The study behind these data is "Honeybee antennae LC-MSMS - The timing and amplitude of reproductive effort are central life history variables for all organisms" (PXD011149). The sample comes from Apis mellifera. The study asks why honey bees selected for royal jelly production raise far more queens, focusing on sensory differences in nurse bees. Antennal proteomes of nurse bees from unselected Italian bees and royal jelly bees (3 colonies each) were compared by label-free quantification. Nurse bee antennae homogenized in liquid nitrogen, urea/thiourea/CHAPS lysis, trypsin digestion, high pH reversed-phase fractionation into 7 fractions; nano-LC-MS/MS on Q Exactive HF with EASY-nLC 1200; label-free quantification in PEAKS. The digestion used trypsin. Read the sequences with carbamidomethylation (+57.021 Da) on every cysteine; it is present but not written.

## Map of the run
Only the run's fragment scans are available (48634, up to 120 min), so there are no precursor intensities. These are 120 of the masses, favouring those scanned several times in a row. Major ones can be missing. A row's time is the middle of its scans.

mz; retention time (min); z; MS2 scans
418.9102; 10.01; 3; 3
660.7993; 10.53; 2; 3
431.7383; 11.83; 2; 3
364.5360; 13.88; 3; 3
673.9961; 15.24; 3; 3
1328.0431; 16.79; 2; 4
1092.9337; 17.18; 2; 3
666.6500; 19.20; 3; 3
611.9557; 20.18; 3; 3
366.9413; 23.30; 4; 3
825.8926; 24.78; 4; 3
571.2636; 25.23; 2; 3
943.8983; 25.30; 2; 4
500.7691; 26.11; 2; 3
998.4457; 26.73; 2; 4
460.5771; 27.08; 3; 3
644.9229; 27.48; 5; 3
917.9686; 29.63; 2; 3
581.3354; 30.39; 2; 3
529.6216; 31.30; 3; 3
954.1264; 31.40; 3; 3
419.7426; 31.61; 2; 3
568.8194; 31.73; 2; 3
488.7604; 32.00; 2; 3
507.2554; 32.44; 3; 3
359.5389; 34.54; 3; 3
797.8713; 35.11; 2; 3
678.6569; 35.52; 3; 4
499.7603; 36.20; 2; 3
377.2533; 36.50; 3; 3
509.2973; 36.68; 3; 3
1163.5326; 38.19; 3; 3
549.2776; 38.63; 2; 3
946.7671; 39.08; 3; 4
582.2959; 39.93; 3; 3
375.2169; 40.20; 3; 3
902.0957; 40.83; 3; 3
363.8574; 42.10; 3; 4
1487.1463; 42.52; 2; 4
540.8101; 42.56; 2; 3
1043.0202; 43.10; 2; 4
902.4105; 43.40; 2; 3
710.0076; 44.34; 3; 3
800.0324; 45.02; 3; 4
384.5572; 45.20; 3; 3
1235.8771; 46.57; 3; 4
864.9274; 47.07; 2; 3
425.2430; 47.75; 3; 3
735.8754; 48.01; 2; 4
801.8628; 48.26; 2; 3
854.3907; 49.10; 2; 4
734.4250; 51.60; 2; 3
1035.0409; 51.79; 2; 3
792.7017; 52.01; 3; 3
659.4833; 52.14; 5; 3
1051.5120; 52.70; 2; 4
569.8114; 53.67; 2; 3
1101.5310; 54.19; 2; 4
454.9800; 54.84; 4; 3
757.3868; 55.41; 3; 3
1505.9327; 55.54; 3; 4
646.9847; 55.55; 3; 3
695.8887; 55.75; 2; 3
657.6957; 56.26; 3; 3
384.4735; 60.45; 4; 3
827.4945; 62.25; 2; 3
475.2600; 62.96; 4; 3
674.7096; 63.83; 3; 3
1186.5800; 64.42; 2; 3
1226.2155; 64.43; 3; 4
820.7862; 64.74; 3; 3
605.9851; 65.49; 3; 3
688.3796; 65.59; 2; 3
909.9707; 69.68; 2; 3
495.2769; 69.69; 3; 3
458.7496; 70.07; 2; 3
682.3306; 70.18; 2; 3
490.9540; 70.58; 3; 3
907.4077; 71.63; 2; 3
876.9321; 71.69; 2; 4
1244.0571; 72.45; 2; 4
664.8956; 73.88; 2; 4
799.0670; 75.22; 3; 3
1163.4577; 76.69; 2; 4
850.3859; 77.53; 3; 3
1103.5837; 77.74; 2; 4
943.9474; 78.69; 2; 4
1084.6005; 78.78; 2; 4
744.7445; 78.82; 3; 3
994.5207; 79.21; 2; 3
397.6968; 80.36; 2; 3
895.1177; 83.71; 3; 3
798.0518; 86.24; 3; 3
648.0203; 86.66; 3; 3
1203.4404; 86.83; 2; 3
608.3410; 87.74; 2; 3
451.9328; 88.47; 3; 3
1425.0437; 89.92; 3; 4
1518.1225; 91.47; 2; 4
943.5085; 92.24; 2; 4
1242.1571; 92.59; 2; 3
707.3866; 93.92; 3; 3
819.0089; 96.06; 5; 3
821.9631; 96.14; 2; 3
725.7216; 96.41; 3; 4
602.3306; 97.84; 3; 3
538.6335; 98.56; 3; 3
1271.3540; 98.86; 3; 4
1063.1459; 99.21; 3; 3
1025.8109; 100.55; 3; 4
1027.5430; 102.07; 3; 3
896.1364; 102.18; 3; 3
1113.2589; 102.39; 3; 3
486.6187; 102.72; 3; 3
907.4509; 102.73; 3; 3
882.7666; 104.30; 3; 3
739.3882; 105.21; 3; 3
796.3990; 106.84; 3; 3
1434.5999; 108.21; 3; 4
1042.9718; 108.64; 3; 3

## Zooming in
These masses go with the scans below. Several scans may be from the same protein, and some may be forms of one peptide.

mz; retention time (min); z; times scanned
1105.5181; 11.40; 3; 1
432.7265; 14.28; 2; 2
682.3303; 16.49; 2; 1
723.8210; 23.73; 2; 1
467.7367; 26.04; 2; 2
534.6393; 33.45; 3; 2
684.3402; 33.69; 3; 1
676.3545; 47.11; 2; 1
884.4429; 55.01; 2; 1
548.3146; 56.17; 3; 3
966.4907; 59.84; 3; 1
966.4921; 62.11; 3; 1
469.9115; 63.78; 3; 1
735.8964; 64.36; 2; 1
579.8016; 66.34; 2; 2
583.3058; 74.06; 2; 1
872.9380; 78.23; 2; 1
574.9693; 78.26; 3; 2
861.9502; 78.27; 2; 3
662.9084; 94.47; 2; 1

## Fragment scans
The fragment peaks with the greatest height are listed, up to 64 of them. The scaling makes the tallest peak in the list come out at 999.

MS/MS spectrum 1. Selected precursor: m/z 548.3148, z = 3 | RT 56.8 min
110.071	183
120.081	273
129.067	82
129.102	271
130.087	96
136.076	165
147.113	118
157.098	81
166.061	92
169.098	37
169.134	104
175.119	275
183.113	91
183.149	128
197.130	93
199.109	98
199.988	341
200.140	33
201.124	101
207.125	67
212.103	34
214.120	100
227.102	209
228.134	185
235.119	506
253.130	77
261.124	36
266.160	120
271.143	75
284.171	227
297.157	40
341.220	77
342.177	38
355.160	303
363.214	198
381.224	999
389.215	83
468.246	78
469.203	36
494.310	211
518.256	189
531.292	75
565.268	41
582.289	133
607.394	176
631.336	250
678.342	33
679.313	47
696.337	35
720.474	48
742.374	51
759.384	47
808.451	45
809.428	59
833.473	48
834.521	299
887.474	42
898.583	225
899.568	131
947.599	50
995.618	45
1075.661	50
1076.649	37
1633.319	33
Best candidate: AGVNPEQINLLLPHK (confidence 99%)
Source protein: Glucose-6-phosphate isomerase (551154, A0A7M7RA26)
Peak labels: 110.071 -> imm(H); 129.067 -> b2; 129.102 -> y1-H2O; 130.087 -> y1-NH3; 147.113 -> y1; 200.140 -> a3; 228.134 -> b3; 266.160 -> y2-H2O; 271.143 -> int GVN; 284.171 -> y2; 341.220 -> int INL; 342.177 -> b4; 355.160 -> int PEQ; 363.214 -> y3-H2O; 381.224 -> y3; 468.246 -> int PEQI; 469.203 -> int NPEQ; 494.310 -> y4; 582.289 -> int PEQIN; 607.394 -> y5; 679.313 -> b7-NH3; 696.337 -> b7; 720.474 -> y6; 809.428 -> b8; 834.521 -> y7; 947.599 -> y8; 1075.661 -> y9

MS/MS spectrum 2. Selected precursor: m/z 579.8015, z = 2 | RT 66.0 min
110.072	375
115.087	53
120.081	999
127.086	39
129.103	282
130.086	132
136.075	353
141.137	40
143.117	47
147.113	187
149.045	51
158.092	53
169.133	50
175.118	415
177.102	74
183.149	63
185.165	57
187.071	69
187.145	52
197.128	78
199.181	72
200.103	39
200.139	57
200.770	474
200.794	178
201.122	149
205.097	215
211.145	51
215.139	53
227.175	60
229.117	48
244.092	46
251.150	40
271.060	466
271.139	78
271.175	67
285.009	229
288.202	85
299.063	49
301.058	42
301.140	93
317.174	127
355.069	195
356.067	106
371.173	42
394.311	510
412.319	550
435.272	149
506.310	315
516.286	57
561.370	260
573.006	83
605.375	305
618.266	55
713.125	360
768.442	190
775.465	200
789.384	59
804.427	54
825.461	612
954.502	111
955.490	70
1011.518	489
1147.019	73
Best candidate: FGEGYVAFLR (confidence 99%)
Source protein: Uncharacterized protein LOC410829 isoform X1 (LOC410829, A0A7M7MWZ2)
Peak labels: 120.081 -> imm(F); 136.075 -> imm(Y); 158.092 -> y1-NH3; 175.118 -> y1; 177.102 -> a2; 187.071 -> int GE; 205.097 -> b2; 244.092 -> int GEG; 271.175 -> y2-NH3; 288.202 -> y2; 435.272 -> y3; 506.310 -> y4; 605.375 -> y5; 768.442 -> y6; 825.461 -> y7; 954.502 -> y8; 1011.518 -> y9

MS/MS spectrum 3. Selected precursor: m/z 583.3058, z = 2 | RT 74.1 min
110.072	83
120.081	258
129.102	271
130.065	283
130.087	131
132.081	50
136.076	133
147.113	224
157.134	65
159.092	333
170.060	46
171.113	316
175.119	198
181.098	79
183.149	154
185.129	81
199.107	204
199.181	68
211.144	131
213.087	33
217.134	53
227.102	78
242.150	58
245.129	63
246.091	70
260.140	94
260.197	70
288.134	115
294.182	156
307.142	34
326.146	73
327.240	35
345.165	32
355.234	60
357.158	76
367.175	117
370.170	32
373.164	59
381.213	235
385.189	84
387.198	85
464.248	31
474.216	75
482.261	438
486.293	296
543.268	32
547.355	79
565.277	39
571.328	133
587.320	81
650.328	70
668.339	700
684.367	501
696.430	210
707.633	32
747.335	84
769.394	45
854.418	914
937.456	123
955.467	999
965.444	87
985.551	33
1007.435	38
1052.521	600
Best candidate: IPTWWTSFK (confidence 99%)
Source protein: Uncharacterized protein LOC410829 isoform X1 (LOC410829, A0A7M7MWZ2)
Peak labels: 120.081 -> imm(F); 129.102 -> y1-H2O; 130.087 -> y1-NH3; 147.113 -> y1; 159.092 -> imm(W); 171.113 -> int PT-CO; 181.098 -> int PT-H2O; 183.149 -> a2; 199.107 -> int PT; 211.144 -> b2; 260.140 -> int TW-CO; 288.134 -> int TW; 294.182 -> y2; 367.175 -> int PTW-H2O; 373.164 -> int WW; 381.213 -> y3; 385.189 -> int PTW; 464.248 -> y4-H2O; 474.216 -> int TWW; 482.261 -> y4; 650.328 -> y5-H2O; 668.339 -> y5; 854.418 -> y6; 937.456 -> y7-H2O; 955.467 -> y7; 1052.521 -> y8

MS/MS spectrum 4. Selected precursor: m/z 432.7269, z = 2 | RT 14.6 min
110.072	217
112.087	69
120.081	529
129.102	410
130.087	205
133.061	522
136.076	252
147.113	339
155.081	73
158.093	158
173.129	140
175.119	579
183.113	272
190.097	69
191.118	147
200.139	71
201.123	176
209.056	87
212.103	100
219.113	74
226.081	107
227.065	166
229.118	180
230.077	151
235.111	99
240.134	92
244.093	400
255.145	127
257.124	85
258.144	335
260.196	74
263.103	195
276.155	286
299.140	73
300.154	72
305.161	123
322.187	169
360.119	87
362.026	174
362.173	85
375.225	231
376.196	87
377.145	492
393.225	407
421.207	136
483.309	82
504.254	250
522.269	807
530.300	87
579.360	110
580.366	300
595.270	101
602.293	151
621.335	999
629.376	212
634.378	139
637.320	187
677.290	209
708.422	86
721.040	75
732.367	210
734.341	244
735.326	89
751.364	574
Best candidate: LNDFVEK (confidence 98%)
Source protein: Uncharacterized protein LOC410829 isoform X1 (LOC410829, A0A7M7MWZ2)
Peak labels: 120.081 -> imm(F); 129.102 -> y1-H2O; 130.087 -> y1-NH3; 147.113 -> y1; 200.139 -> a2; 258.144 -> y2-H2O; 276.155 -> y2; 362.173 -> int DFV; 375.225 -> y3; 377.145 -> int NDF; 637.320 -> y5; 734.341 -> y6-NH3; 751.364 -> y6

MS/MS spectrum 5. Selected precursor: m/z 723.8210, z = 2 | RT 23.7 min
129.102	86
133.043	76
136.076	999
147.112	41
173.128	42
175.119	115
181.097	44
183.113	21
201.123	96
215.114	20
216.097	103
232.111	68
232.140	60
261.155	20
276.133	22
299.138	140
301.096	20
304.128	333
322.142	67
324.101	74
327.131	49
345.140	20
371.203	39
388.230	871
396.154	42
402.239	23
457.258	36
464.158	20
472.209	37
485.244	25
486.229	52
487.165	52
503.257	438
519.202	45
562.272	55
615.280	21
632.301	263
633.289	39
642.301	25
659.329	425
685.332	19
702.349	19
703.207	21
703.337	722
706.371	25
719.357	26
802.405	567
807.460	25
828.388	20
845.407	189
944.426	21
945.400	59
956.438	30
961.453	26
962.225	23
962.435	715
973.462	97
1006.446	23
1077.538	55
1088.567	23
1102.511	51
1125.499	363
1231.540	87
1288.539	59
Best candidate: SQEEQWPCVQR (confidence 90%)
Source protein: Uncharacterized protein LOC410829 isoform X1 (LOC410829, A0A7M7MWZ2)
Peak labels: 133.043 -> imm(C(cam)); 175.119 -> y1; 216.097 -> b2; 327.131 -> b3-H2O; 345.140 -> b3; 402.239 -> y3; 562.272 -> y4; 642.301 -> y5-NH3; 659.329 -> y5; 828.388 -> y6-NH3; 845.407 -> y6; 956.438 -> y7-NH3; 973.462 -> y7; 1102.511 -> y8; 1231.540 -> y9

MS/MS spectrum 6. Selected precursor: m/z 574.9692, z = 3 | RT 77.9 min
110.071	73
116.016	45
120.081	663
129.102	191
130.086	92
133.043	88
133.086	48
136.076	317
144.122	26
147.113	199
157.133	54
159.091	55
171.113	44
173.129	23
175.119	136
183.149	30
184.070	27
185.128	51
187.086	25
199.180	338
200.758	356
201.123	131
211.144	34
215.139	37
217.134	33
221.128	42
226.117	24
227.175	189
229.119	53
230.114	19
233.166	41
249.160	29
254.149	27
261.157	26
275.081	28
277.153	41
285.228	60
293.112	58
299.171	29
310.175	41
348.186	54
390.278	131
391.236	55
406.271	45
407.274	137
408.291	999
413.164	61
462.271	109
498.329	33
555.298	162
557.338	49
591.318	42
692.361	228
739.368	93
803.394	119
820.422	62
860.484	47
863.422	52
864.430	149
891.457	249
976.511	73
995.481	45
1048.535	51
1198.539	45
Best candidate: ILLANCFAQTEALMK (confidence 99%)
Source protein: Glucose-6-phosphate isomerase (551154, A0A7M7RA26)
Peak labels: 120.081 -> imm(F); 129.102 -> y1-H2O; 130.086 -> y1-NH3; 133.043 -> imm(C(cam)); 147.113 -> y1; 199.180 -> a2; 227.175 -> b2; 299.171 -> int LAN; 391.236 -> y3; 462.271 -> y4; 591.318 -> y5; 692.361 -> y6; 803.394 -> y7-NH3; 820.422 -> y7; 891.457 -> y8

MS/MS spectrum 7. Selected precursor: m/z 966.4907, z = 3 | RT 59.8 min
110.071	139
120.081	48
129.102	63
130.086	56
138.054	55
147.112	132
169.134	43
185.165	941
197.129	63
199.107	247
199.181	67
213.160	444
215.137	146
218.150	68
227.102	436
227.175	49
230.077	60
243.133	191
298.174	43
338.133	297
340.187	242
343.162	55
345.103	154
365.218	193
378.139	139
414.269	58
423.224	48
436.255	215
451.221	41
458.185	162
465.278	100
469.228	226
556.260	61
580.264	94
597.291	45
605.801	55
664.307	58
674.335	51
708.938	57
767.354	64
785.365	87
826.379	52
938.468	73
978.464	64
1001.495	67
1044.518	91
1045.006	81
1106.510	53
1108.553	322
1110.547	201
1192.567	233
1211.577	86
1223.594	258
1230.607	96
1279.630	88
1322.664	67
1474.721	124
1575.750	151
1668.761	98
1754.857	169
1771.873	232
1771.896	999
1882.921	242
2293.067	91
Best candidate: VIEPELESTQPVTNHDSSTNGLIAFAK (confidence 90%)
Source protein: Glucose-6-phosphate isomerase (551154, A0A7M7RA26)
Peak labels: 110.071 -> imm(H); 120.081 -> imm(F); 129.102 -> y1-H2O; 130.086 -> y1-NH3; 147.112 -> y1; 169.134 -> int PV-CO; 185.165 -> a2; 197.129 -> int PV; 199.107 -> int EP-CO; 199.181 -> int LI-CO; 213.160 -> b2; 215.137 -> int IE-CO; 218.150 -> y2; 227.102 -> int EP; 227.175 -> int LI; 243.133 -> int IE; 298.174 -> int PVT; 340.187 -> int IEP; 365.218 -> y3; 436.255 -> y4; 469.228 -> int IEPE; 556.260 -> int PELES; 664.307 -> int PVTNHD; 1044.518 -> y20 2+; 1108.553 -> b10-H2O; 1322.664 -> b12; 1474.721 -> y14; 1754.857 -> y17-NH3; 1771.896 -> y17; 1882.921 -> y18-NH3

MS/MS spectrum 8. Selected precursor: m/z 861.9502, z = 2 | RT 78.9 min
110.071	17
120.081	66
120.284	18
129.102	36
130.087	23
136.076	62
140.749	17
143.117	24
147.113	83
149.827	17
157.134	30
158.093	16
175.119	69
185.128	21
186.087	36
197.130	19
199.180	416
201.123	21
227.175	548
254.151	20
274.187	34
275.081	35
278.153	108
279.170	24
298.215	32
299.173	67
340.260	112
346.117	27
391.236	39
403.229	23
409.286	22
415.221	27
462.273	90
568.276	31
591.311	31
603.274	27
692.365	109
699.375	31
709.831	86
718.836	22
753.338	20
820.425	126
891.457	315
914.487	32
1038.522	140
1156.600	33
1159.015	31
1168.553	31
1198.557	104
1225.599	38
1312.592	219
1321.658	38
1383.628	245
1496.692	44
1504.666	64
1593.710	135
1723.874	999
The same neutral mass as scan 6, at another charge. The peaks in common include scan 6's b2, y1, y3, y4, y5, y6, y7 and y8.
Best candidate: ILLANCFAQTEALMK (confidence 99%)
Source protein: Glucose-6-phosphate isomerase (551154, A0A7M7RA26)
Peak labels: 120.081 -> imm(F); 129.102 -> y1-H2O; 130.087 -> y1-NH3; 147.113 -> y1; 157.134 -> int LA-CO; 158.093 -> int AN-CO; 185.128 -> int LA; 186.087 -> int AN; 199.180 -> a2; 227.175 -> b2; 275.081 -> int NC; 278.153 -> y2; 298.215 -> int LLA; 299.173 -> int LAN; 340.260 -> b3; 346.117 -> int ANC; 391.236 -> y3; 415.221 -> int TEAL; 462.273 -> y4; 591.311 -> y5; 692.365 -> y6; 820.425 -> y7; 891.457 -> y8; 1038.522 -> y9; 1198.557 -> y10; 1312.592 -> y11; 1383.628 -> y12

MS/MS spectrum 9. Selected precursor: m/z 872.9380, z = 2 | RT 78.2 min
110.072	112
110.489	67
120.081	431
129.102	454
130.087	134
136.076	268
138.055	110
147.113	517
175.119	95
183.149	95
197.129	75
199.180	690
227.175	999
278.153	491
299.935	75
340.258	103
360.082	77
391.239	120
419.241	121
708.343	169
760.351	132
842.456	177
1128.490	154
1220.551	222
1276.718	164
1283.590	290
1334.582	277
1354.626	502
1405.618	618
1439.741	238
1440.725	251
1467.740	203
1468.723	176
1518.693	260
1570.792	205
Relative to scan 8, this peptide measures about 21.98 Da heavier. Recurring here: that scan's b2, b3, y1, y2 and y3. Shifted by that mass: that scan's y10 to 1220.551, y11 to 1334.582, y12 to 1405.618.
Best candidate: ILLANCFAQTEALMK and a sodium ion in place of a proton (+21.982 Da), position not fixed by the fragments (confidence 90%)
Source protein: Glucose-6-phosphate isomerase (551154, A0A7M7RA26)
Peak labels: 120.081 -> imm(F); 129.102 -> y1-H2O; 130.087 -> y1-NH3; 147.113 -> y1; 199.180 -> a2; 227.175 -> b2; 278.153 -> y2; 340.258 -> b3; 391.239 -> y3; 1220.551 -> y10; 1283.590 -> b11; 1334.582 -> y11; 1354.626 -> b12; 1405.618 -> y12; 1467.740 -> b13; 1518.693 -> y13

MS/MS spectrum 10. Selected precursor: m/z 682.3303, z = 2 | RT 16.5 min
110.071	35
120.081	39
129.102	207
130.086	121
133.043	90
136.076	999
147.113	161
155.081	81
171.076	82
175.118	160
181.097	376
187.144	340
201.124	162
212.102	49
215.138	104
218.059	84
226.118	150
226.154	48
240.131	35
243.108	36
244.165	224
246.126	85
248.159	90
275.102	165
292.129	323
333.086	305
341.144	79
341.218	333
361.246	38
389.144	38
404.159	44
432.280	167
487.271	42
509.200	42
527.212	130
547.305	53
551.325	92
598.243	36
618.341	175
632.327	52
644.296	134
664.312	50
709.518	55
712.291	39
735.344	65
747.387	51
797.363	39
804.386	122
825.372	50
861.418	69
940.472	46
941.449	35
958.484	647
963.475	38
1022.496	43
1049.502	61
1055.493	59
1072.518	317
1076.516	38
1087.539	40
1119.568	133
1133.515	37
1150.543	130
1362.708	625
Best candidate: YQNPNEADALTK (confidence 99%)
Source protein: Synaptobrevin homolog YKT6 (552555, A0A7M7TG30)
Peak labels: 129.102 -> y1-H2O; 130.086 -> y1-NH3; 136.076 -> imm(Y); 147.113 -> y1; 187.144 -> int LT-CO; 212.102 -> int NP; 215.138 -> int LT; 243.108 -> int QN; 248.159 -> y2; 275.102 -> b2-NH3; 292.129 -> b2; 341.144 -> int PNE; 361.246 -> y3; 389.144 -> b3-NH3; 432.280 -> y4; 527.212 -> int PNEAD; 547.305 -> y5; 598.243 -> int PNEADA; 618.341 -> y6; 747.387 -> y7; 861.418 -> y8; 940.472 -> y9-H2O; 941.449 -> y9-NH3; 958.484 -> y9; 1055.493 -> y10-NH3; 1072.518 -> y10

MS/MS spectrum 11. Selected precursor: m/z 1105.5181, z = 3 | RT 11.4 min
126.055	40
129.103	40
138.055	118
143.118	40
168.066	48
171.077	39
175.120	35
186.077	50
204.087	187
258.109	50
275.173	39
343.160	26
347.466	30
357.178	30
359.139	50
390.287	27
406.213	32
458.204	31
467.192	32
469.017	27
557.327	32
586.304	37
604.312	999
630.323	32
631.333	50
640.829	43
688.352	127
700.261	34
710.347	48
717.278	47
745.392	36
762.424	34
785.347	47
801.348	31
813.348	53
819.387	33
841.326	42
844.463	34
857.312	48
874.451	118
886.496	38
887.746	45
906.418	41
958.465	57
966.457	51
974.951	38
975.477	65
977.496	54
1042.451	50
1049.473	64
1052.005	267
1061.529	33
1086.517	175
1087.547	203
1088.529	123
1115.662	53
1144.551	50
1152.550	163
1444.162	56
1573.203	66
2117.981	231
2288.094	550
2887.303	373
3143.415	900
Best candidate: unassigned

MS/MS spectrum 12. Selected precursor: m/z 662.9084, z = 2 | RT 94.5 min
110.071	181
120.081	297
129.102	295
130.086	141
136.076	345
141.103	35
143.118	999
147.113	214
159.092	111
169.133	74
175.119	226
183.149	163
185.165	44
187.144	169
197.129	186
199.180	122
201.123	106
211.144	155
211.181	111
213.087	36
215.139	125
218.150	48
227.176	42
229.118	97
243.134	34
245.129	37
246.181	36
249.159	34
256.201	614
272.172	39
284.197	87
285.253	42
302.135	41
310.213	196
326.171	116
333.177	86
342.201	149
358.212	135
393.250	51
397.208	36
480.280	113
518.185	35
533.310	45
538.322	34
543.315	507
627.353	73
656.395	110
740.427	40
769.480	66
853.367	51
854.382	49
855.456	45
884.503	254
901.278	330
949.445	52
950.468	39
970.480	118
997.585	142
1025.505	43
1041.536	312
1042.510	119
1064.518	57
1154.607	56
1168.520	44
Best candidate: LTLIDILPLDAK (confidence 99%)
Source protein: Uncharacterized protein LOC410829 isoform X1 (LOC410829, A0A7M7MWZ2)
Peak labels: 129.102 -> y1-H2O; 130.086 -> y1-NH3; 147.113 -> y1; 187.144 -> a2; 197.129 -> b2-H2O; 201.123 -> y2-NH3; 215.139 -> b2; 218.150 -> y2; 310.213 -> b3-H2O; 326.171 -> int PLD; 333.177 -> y3; 342.201 -> int LID; 397.208 -> int PLDA; 538.322 -> b5-H2O; 543.315 -> y5; 656.395 -> y6; 769.480 -> y7; 884.503 -> y8; 997.585 -> y9

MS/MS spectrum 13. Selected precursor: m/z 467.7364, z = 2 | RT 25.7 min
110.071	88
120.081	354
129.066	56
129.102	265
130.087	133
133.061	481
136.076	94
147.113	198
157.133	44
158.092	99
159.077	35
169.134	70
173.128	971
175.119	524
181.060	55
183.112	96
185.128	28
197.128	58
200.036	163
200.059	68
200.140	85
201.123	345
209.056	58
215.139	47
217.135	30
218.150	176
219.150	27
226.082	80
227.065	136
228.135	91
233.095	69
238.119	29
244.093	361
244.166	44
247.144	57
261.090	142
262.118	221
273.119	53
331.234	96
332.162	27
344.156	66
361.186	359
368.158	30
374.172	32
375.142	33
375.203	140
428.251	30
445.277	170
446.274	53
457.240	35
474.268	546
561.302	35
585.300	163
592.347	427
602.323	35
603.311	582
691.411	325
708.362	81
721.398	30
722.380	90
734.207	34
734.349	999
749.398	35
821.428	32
Best candidate: SLMEIADR (confidence 99%)
Source protein: Uncharacterized protein LOC410829 isoform X1 (LOC410829, A0A7M7MWZ2)
Peak labels: 157.133 -> int IA-CO; 158.092 -> y1-NH3; 173.128 -> a2; 175.119 -> y1; 183.112 -> b2-H2O; 185.128 -> int IA; 201.123 -> b2; 233.095 -> int ME-CO; 261.090 -> int ME; 273.119 -> y2-NH3; 332.162 -> b3; 344.156 -> y3-NH3; 361.186 -> y3; 374.172 -> int LME; 457.240 -> y4-NH3; 474.268 -> y4; 585.300 -> y5-H2O; 603.311 -> y5; 734.349 -> y6
Probable second peptide in the scan: DQVFNLAK, 2+, precursor 467.75. Ions: 147.113 -> y1; 218.150 -> y2; 244.093 -> b2; 331.234 -> y3; 445.277 -> y4; 592.347 -> y5; 691.411 -> y6

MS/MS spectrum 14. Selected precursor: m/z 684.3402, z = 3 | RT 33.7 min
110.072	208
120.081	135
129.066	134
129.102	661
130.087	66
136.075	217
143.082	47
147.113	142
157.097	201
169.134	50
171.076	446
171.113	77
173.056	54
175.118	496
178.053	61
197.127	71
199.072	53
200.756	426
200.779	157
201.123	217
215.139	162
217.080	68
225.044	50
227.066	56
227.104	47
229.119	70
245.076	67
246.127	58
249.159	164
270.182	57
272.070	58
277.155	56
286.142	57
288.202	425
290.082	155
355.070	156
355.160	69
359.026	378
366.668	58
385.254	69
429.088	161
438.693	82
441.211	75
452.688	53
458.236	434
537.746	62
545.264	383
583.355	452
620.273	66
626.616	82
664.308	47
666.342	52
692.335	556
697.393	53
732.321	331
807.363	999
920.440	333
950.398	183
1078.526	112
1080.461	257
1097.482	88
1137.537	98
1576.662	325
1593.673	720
Best candidate: EDVDLIHNESTTNPTPIR (confidence 90%)
Source protein: Uncharacterized protein LOC410829 isoform X1 (LOC410829, A0A7M7MWZ2)
Peak labels: 110.072 -> imm(H); 175.118 -> y1; 217.080 -> a2; 227.066 -> b2-H2O; 245.076 -> b2; 288.202 -> y2; 385.254 -> y3; 583.355 -> y5; 697.393 -> y6
Probable second peptide in the scan: GVECIDFSPGER, 2+, precursor 683.31. Ions: 157.097 -> b2; 458.236 -> y4; 545.264 -> y5; 692.335 -> y6; 807.363 -> y7; 920.440 -> y8

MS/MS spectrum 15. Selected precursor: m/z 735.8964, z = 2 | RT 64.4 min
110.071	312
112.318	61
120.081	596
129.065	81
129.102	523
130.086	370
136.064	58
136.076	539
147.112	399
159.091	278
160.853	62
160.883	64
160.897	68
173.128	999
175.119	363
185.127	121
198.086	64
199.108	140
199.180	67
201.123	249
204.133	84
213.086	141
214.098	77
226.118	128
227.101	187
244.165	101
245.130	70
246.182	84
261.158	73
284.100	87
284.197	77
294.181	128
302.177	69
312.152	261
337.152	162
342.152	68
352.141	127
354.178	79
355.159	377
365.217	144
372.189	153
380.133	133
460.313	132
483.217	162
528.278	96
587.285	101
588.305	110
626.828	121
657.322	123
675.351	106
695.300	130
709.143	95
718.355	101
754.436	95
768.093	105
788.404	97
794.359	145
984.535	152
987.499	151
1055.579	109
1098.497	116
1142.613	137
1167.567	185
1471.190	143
Best candidate: TVQSAETFFTIVK (confidence 99%)
Source protein: Uncharacterized protein LOC410829 isoform X1 (LOC410829, A0A7M7MWZ2)
Peak labels: 120.081 -> imm(F); 129.102 -> y1-H2O; 130.086 -> y1-NH3; 147.112 -> y1; 173.128 -> a2; 201.123 -> b2; 246.182 -> y2; 312.152 -> b3-NH3; 460.313 -> y4; 626.828 -> y11-H2O 2+; 754.436 -> y6; 984.535 -> y8; 1055.579 -> y9; 1142.613 -> y10

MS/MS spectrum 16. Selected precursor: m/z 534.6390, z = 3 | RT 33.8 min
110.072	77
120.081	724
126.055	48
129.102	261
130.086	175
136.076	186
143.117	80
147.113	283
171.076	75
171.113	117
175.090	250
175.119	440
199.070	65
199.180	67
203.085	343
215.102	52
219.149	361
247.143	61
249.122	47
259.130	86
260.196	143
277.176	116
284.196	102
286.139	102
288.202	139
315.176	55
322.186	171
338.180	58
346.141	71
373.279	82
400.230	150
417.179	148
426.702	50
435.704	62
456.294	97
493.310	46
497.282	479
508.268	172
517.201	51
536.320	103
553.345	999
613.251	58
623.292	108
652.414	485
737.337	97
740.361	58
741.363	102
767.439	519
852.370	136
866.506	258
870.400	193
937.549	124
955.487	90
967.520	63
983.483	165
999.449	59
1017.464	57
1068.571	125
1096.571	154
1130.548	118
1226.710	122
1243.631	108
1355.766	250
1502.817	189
Best candidate: VFEGNRPTNTILLK (confidence 80%)
Source protein: Glucose-6-phosphate isomerase (551154, A0A7M7RA26), if the peptide is right
Peak labels: 120.081 -> imm(F); 129.102 -> y1-H2O; 130.086 -> y1-NH3; 147.113 -> y1; 219.149 -> a2; 247.143 -> b2; 260.196 -> y2; 373.279 -> y3; 1226.710 -> y11; 1355.766 -> y12; 1502.817 -> y13
Probable second peptide in the scan: VALVYGQMNEPPGAR, 3+, precursor 534.61. Ions: 171.113 -> b2; 175.119 -> y1; 284.196 -> b3; 400.230 -> y4; 497.282 -> y5; 740.361 -> y7

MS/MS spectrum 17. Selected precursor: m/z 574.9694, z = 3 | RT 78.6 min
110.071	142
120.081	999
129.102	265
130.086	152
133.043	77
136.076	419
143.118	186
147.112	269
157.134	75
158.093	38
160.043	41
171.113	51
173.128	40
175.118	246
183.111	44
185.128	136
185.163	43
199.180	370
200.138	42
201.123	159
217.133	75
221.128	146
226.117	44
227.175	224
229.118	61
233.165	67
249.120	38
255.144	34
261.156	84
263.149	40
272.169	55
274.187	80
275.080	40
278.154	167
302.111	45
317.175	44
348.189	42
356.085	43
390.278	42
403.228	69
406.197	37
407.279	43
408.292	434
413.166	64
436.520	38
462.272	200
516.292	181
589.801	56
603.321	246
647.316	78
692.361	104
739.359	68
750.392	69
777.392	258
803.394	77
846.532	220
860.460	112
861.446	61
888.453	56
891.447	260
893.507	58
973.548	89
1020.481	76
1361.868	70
Same neutral mass as scan 8, in a different charge state and at about the same time. Shared peaks include scan 8's b2, y1, y2, y4, y6 and y8.
Best candidate: ILLANCFAQTEALMK (confidence 90%)
Source protein: Glucose-6-phosphate isomerase (551154, A0A7M7RA26)
Peak labels: 120.081 -> imm(F); 129.102 -> y1-H2O; 130.086 -> y1-NH3; 133.043 -> imm(C(cam)); 147.112 -> y1; 199.180 -> a2; 227.175 -> b2; 278.154 -> y2; 462.272 -> y4; 692.361 -> y6; 803.394 -> y7-NH3; 891.447 -> y8

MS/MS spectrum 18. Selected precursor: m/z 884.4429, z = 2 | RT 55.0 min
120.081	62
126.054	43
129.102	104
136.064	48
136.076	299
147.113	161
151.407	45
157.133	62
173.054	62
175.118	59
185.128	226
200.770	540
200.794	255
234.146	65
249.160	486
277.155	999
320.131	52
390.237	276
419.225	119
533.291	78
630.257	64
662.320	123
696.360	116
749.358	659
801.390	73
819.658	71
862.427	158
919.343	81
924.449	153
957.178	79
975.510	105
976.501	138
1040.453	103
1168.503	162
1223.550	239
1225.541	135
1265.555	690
Best candidate: YLILPNNEDYGEISK (confidence 99%)
Source protein: Uncharacterized protein LOC410829 isoform X1 (LOC410829, A0A7M7MWZ2)
Peak labels: 129.102 -> y1-H2O; 136.076 -> imm(Y); 147.113 -> y1; 234.146 -> y2; 249.160 -> a2; 277.155 -> b2; 390.237 -> b3; 533.291 -> y5; 696.360 -> y6; 1168.503 -> y10; 1265.555 -> y11

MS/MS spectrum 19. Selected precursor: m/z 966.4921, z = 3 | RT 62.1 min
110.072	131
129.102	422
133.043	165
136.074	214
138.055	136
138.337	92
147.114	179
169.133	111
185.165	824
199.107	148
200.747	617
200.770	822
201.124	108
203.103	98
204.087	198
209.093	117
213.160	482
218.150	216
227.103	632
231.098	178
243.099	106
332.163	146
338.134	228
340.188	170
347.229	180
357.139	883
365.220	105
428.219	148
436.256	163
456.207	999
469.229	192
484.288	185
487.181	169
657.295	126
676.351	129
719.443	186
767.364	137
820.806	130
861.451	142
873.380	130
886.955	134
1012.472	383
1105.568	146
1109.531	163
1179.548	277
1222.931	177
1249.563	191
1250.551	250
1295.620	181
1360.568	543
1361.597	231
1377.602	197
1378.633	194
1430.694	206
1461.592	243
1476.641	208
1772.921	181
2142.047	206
Same precursor as scan 7, but 2 min later. Shared peaks include scan 7's b2, y1, y2, y3 and y4.
Best candidate: VIEPELESTQPVTNHDSSTNGLIAFAK (confidence 60%)
Source protein: Glucose-6-phosphate isomerase (551154, A0A7M7RA26), if the peptide is right
Peak labels: 110.072 -> imm(H); 129.102 -> y1-H2O; 147.114 -> y1; 185.165 -> a2; 201.124 -> y2-NH3; 213.160 -> b2; 218.150 -> y2; 365.220 -> y3; 436.256 -> y4; 719.443 -> y7; 1109.531 -> b10-NH3

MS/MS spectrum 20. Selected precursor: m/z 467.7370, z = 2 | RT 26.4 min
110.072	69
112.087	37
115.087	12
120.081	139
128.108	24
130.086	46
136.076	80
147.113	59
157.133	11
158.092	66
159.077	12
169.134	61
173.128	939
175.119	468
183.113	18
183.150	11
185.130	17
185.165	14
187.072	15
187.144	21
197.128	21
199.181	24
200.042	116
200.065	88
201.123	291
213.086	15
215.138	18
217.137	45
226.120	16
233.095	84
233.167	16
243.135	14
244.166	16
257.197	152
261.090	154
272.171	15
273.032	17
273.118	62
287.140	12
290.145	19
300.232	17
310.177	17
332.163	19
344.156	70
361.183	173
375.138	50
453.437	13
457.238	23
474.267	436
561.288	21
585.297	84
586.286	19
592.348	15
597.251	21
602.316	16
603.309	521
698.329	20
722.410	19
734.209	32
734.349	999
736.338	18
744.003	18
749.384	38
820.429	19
The same precursor as scan 13. Shared peaks include scan 13's b2, b3, y1, y3, y4, y5 and y6.
Best candidate: SLMEIADR (confidence 99%)
Source protein: Uncharacterized protein LOC410829 isoform X1 (LOC410829, A0A7M7MWZ2)
Peak labels: 112.087 -> imm(R-NH3); 157.133 -> int IA-CO; 158.092 -> y1-NH3; 159.077 -> int AD-CO; 173.128 -> a2; 175.119 -> y1; 183.113 -> b2-H2O; 185.130 -> int IA; 187.072 -> int AD; 201.123 -> b2; 215.138 -> int EI-CO; 233.095 -> int ME-CO; 243.135 -> int EI; 261.090 -> int ME; 273.118 -> y2-NH3; 290.145 -> y2; 332.163 -> b3; 344.156 -> y3-NH3; 361.183 -> y3; 457.238 -> y4-NH3; 474.267 -> y4; 585.297 -> y5-H2O; 586.286 -> y5-NH3; 603.309 -> y5; 734.349 -> y6

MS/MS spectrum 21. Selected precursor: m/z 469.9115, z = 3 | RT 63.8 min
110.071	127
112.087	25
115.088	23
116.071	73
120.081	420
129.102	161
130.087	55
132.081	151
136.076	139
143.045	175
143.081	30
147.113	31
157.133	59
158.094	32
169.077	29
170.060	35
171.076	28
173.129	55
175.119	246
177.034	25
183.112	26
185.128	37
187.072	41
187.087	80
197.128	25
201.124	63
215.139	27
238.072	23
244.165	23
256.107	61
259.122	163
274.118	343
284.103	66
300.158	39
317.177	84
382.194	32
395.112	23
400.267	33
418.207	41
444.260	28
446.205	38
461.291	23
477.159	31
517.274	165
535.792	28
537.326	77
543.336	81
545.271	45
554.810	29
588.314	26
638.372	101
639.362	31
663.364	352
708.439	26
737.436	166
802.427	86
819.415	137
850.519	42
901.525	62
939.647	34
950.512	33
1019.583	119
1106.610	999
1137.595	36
Best candidate: DWSTVRPMFLR (confidence 35%)
Source protein: Uncharacterized protein LOC410829 isoform X1 (LOC410829, A0A7M7MWZ2), if the peptide is right
Peak labels: 112.087 -> imm(R-NH3); 120.081 -> imm(F); 158.094 -> y1-NH3; 173.129 -> int TV-CO; 175.119 -> y1; 183.112 -> int TV-H2O; 201.124 -> int TV; 274.118 -> a2; 284.103 -> b2-H2O; 663.364 -> y5; 802.427 -> y6-NH3; 901.525 -> y7-NH3; 1019.583 -> y8; 1106.610 -> y9

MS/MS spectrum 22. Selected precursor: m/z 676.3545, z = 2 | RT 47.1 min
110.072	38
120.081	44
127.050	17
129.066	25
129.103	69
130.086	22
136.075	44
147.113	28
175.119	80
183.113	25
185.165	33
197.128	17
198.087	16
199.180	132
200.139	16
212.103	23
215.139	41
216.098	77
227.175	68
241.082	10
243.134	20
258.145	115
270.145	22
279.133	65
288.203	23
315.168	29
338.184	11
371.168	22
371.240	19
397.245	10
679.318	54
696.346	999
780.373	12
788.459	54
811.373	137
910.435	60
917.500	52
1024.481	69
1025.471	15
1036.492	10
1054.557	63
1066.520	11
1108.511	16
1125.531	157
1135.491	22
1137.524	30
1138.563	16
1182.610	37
Best candidate: LLTNVDPNFYR (confidence 99%)
Source protein: Uncharacterized protein LOC410829 isoform X1 (LOC410829, A0A7M7MWZ2)
Peak labels: 120.081 -> imm(F); 136.075 -> imm(Y); 175.119 -> y1; 197.128 -> int LT-H2O; 198.087 -> int TN-H2O; 199.180 -> a2; 212.103 -> int PN; 215.139 -> int LT; 216.098 -> int TN; 227.175 -> b2; 315.168 -> int TNV; 338.184 -> y2; 679.318 -> y5-NH3; 696.346 -> y5; 811.373 -> y6; 910.435 -> y7; 1024.481 -> y8; 1108.511 -> y9-NH3; 1125.531 -> y9

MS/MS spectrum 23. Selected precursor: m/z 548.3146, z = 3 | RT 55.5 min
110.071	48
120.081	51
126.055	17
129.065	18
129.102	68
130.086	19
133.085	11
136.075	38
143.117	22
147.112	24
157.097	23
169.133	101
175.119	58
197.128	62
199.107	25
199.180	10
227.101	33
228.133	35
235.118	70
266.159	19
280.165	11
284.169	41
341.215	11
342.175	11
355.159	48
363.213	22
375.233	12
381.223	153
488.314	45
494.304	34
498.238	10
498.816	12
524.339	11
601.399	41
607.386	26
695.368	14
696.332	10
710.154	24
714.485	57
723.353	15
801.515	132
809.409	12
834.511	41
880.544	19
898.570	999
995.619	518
The same precursor as scan 1. Recurring here: that scan's b7, b8, y1, y2, y3, y4, y5 and y7.
Best candidate: AGVNPEQINLLLPHK (confidence 99%)
Source protein: Glucose-6-phosphate isomerase (551154, A0A7M7RA26)
Peak labels: 110.071 -> imm(H); 129.065 -> b2; 129.102 -> y1-H2O; 130.086 -> y1-NH3; 147.112 -> y1; 228.133 -> b3; 266.159 -> y2-H2O; 284.169 -> y2; 342.175 -> b4; 363.213 -> y3-H2O; 381.223 -> y3; 494.304 -> y4; 607.386 -> y5; 696.332 -> b7; 809.409 -> b8; 834.511 -> y7
Probable second peptide in the scan: VPPSLLLLSR, 2+, precursor 547.85. Ions: 175.119 -> y1; 197.128 -> b2; 375.233 -> y3; 488.314 -> y4; 601.399 -> y5; 714.485 -> y6; 801.515 -> y7; 898.570 -> y8; 995.619 -> y9

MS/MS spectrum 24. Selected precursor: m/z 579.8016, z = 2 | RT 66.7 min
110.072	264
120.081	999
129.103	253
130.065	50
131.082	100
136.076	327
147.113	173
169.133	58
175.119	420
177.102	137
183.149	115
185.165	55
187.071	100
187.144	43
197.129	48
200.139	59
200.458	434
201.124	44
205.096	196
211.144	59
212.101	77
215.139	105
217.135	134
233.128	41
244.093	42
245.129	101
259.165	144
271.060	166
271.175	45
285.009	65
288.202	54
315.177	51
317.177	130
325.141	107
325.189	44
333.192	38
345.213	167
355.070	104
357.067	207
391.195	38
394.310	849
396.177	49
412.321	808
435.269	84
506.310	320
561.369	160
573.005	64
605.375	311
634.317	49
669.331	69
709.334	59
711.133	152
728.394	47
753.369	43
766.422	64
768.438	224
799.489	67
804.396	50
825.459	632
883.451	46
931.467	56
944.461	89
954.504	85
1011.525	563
Same precursor as scan 2. Shared peaks include that scan's y2, y3, y4, y5, y6, y7, y8 and y9.
Best candidate: FGEGYVAFLR (confidence 99%)
Source protein: Uncharacterized protein LOC410829 isoform X1 (LOC410829, A0A7M7MWZ2)
Peak labels: 120.081 -> imm(F); 136.076 -> imm(Y); 175.119 -> y1; 177.102 -> a2; 187.071 -> int GE; 205.096 -> b2; 244.093 -> int GEG; 271.175 -> y2-NH3; 288.202 -> y2; 391.195 -> int GYVA; 435.269 -> y3; 506.310 -> y4; 605.375 -> y5; 768.438 -> y6; 825.459 -> y7; 954.504 -> y8; 1011.525 -> y9

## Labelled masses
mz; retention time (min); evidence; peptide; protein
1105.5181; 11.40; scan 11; not assigned; -
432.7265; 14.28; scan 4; LNDFVEK; Uncharacterized protein LOC410829 isoform X1 (A0A7M7MWZ2)
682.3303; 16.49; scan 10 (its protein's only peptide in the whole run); YQNPNEADALTK; Synaptobrevin homolog YKT6 (A0A7M7TG30) (rests on one peptide)
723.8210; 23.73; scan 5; SQEEQWPCVQR; Uncharacterized protein LOC410829 isoform X1 (A0A7M7MWZ2)
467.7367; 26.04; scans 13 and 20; SLMEIADR; Uncharacterized protein LOC410829 isoform X1 (A0A7M7MWZ2)
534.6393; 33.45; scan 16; VFEGNRPTNTILLK (uncertain); Glucose-6-phosphate isomerase (A0A7M7RA26), if the peptide is right
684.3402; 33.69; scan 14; EDVDLIHNESTTNPTPIR; Uncharacterized protein LOC410829 isoform X1 (A0A7M7MWZ2)
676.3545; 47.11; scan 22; LLTNVDPNFYR; Uncharacterized protein LOC410829 isoform X1 (A0A7M7MWZ2)
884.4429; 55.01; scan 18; YLILPNNEDYGEISK; Uncharacterized protein LOC410829 isoform X1 (A0A7M7MWZ2)
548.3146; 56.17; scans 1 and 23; AGVNPEQINLLLPHK; Glucose-6-phosphate isomerase (A0A7M7RA26)
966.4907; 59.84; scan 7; VIEPELESTQPVTNHDSSTNGLIAFAK; Glucose-6-phosphate isomerase (A0A7M7RA26)
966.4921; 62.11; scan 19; VIEPELESTQPVTNHDSSTNGLIAFAK (uncertain); Glucose-6-phosphate isomerase (A0A7M7RA26), if the peptide is right
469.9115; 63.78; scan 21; DWSTVRPMFLR (only a guess); Uncharacterized protein LOC410829 isoform X1 (A0A7M7MWZ2), if the peptide is right
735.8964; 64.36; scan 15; TVQSAETFFTIVK; Uncharacterized protein LOC410829 isoform X1 (A0A7M7MWZ2)
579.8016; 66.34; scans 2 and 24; FGEGYVAFLR; Uncharacterized protein LOC410829 isoform X1 (A0A7M7MWZ2)
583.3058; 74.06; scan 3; IPTWWTSFK; Uncharacterized protein LOC410829 isoform X1 (A0A7M7MWZ2)
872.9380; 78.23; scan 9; ILLANCFAQTEALMK with a sodium ion in place of a proton (+21.982 Da); the site is not settled; Glucose-6-phosphate isomerase (A0A7M7RA26)
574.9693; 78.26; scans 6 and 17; ILLANCFAQTEALMK; Glucose-6-phosphate isomerase (A0A7M7RA26)
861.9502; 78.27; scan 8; ILLANCFAQTEALMK; Glucose-6-phosphate isomerase (A0A7M7RA26)
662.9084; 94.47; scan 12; LTLIDILPLDAK; Uncharacterized protein LOC410829 isoform X1 (A0A7M7MWZ2)

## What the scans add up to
- Scans 1, 6, 7, 8, 9, 17 and 23: 3 peptides of Glucose-6-phosphate isomerase (551154, A0A7M7RA26). These scans cover residues 427-441, 455-469 and 527-553 of its 557 residues. Scans 16 and 19 may belong here too.
- Scans 2, 3, 4, 5, 12, 13, 14, 15, 18, 20, 22 and 24: 10 peptides of Uncharacterized protein LOC410829 isoform X1 (LOC410829, A0A7M7MWZ2). These scans cover residues 210-224, 359-371, 483-493, 944-954, 1585-1591, 1635-1646, 1690-1698, 1969-1976, 3229-3246 and 3946-3955 of its 4067 residues. Scan 21 may belong here too.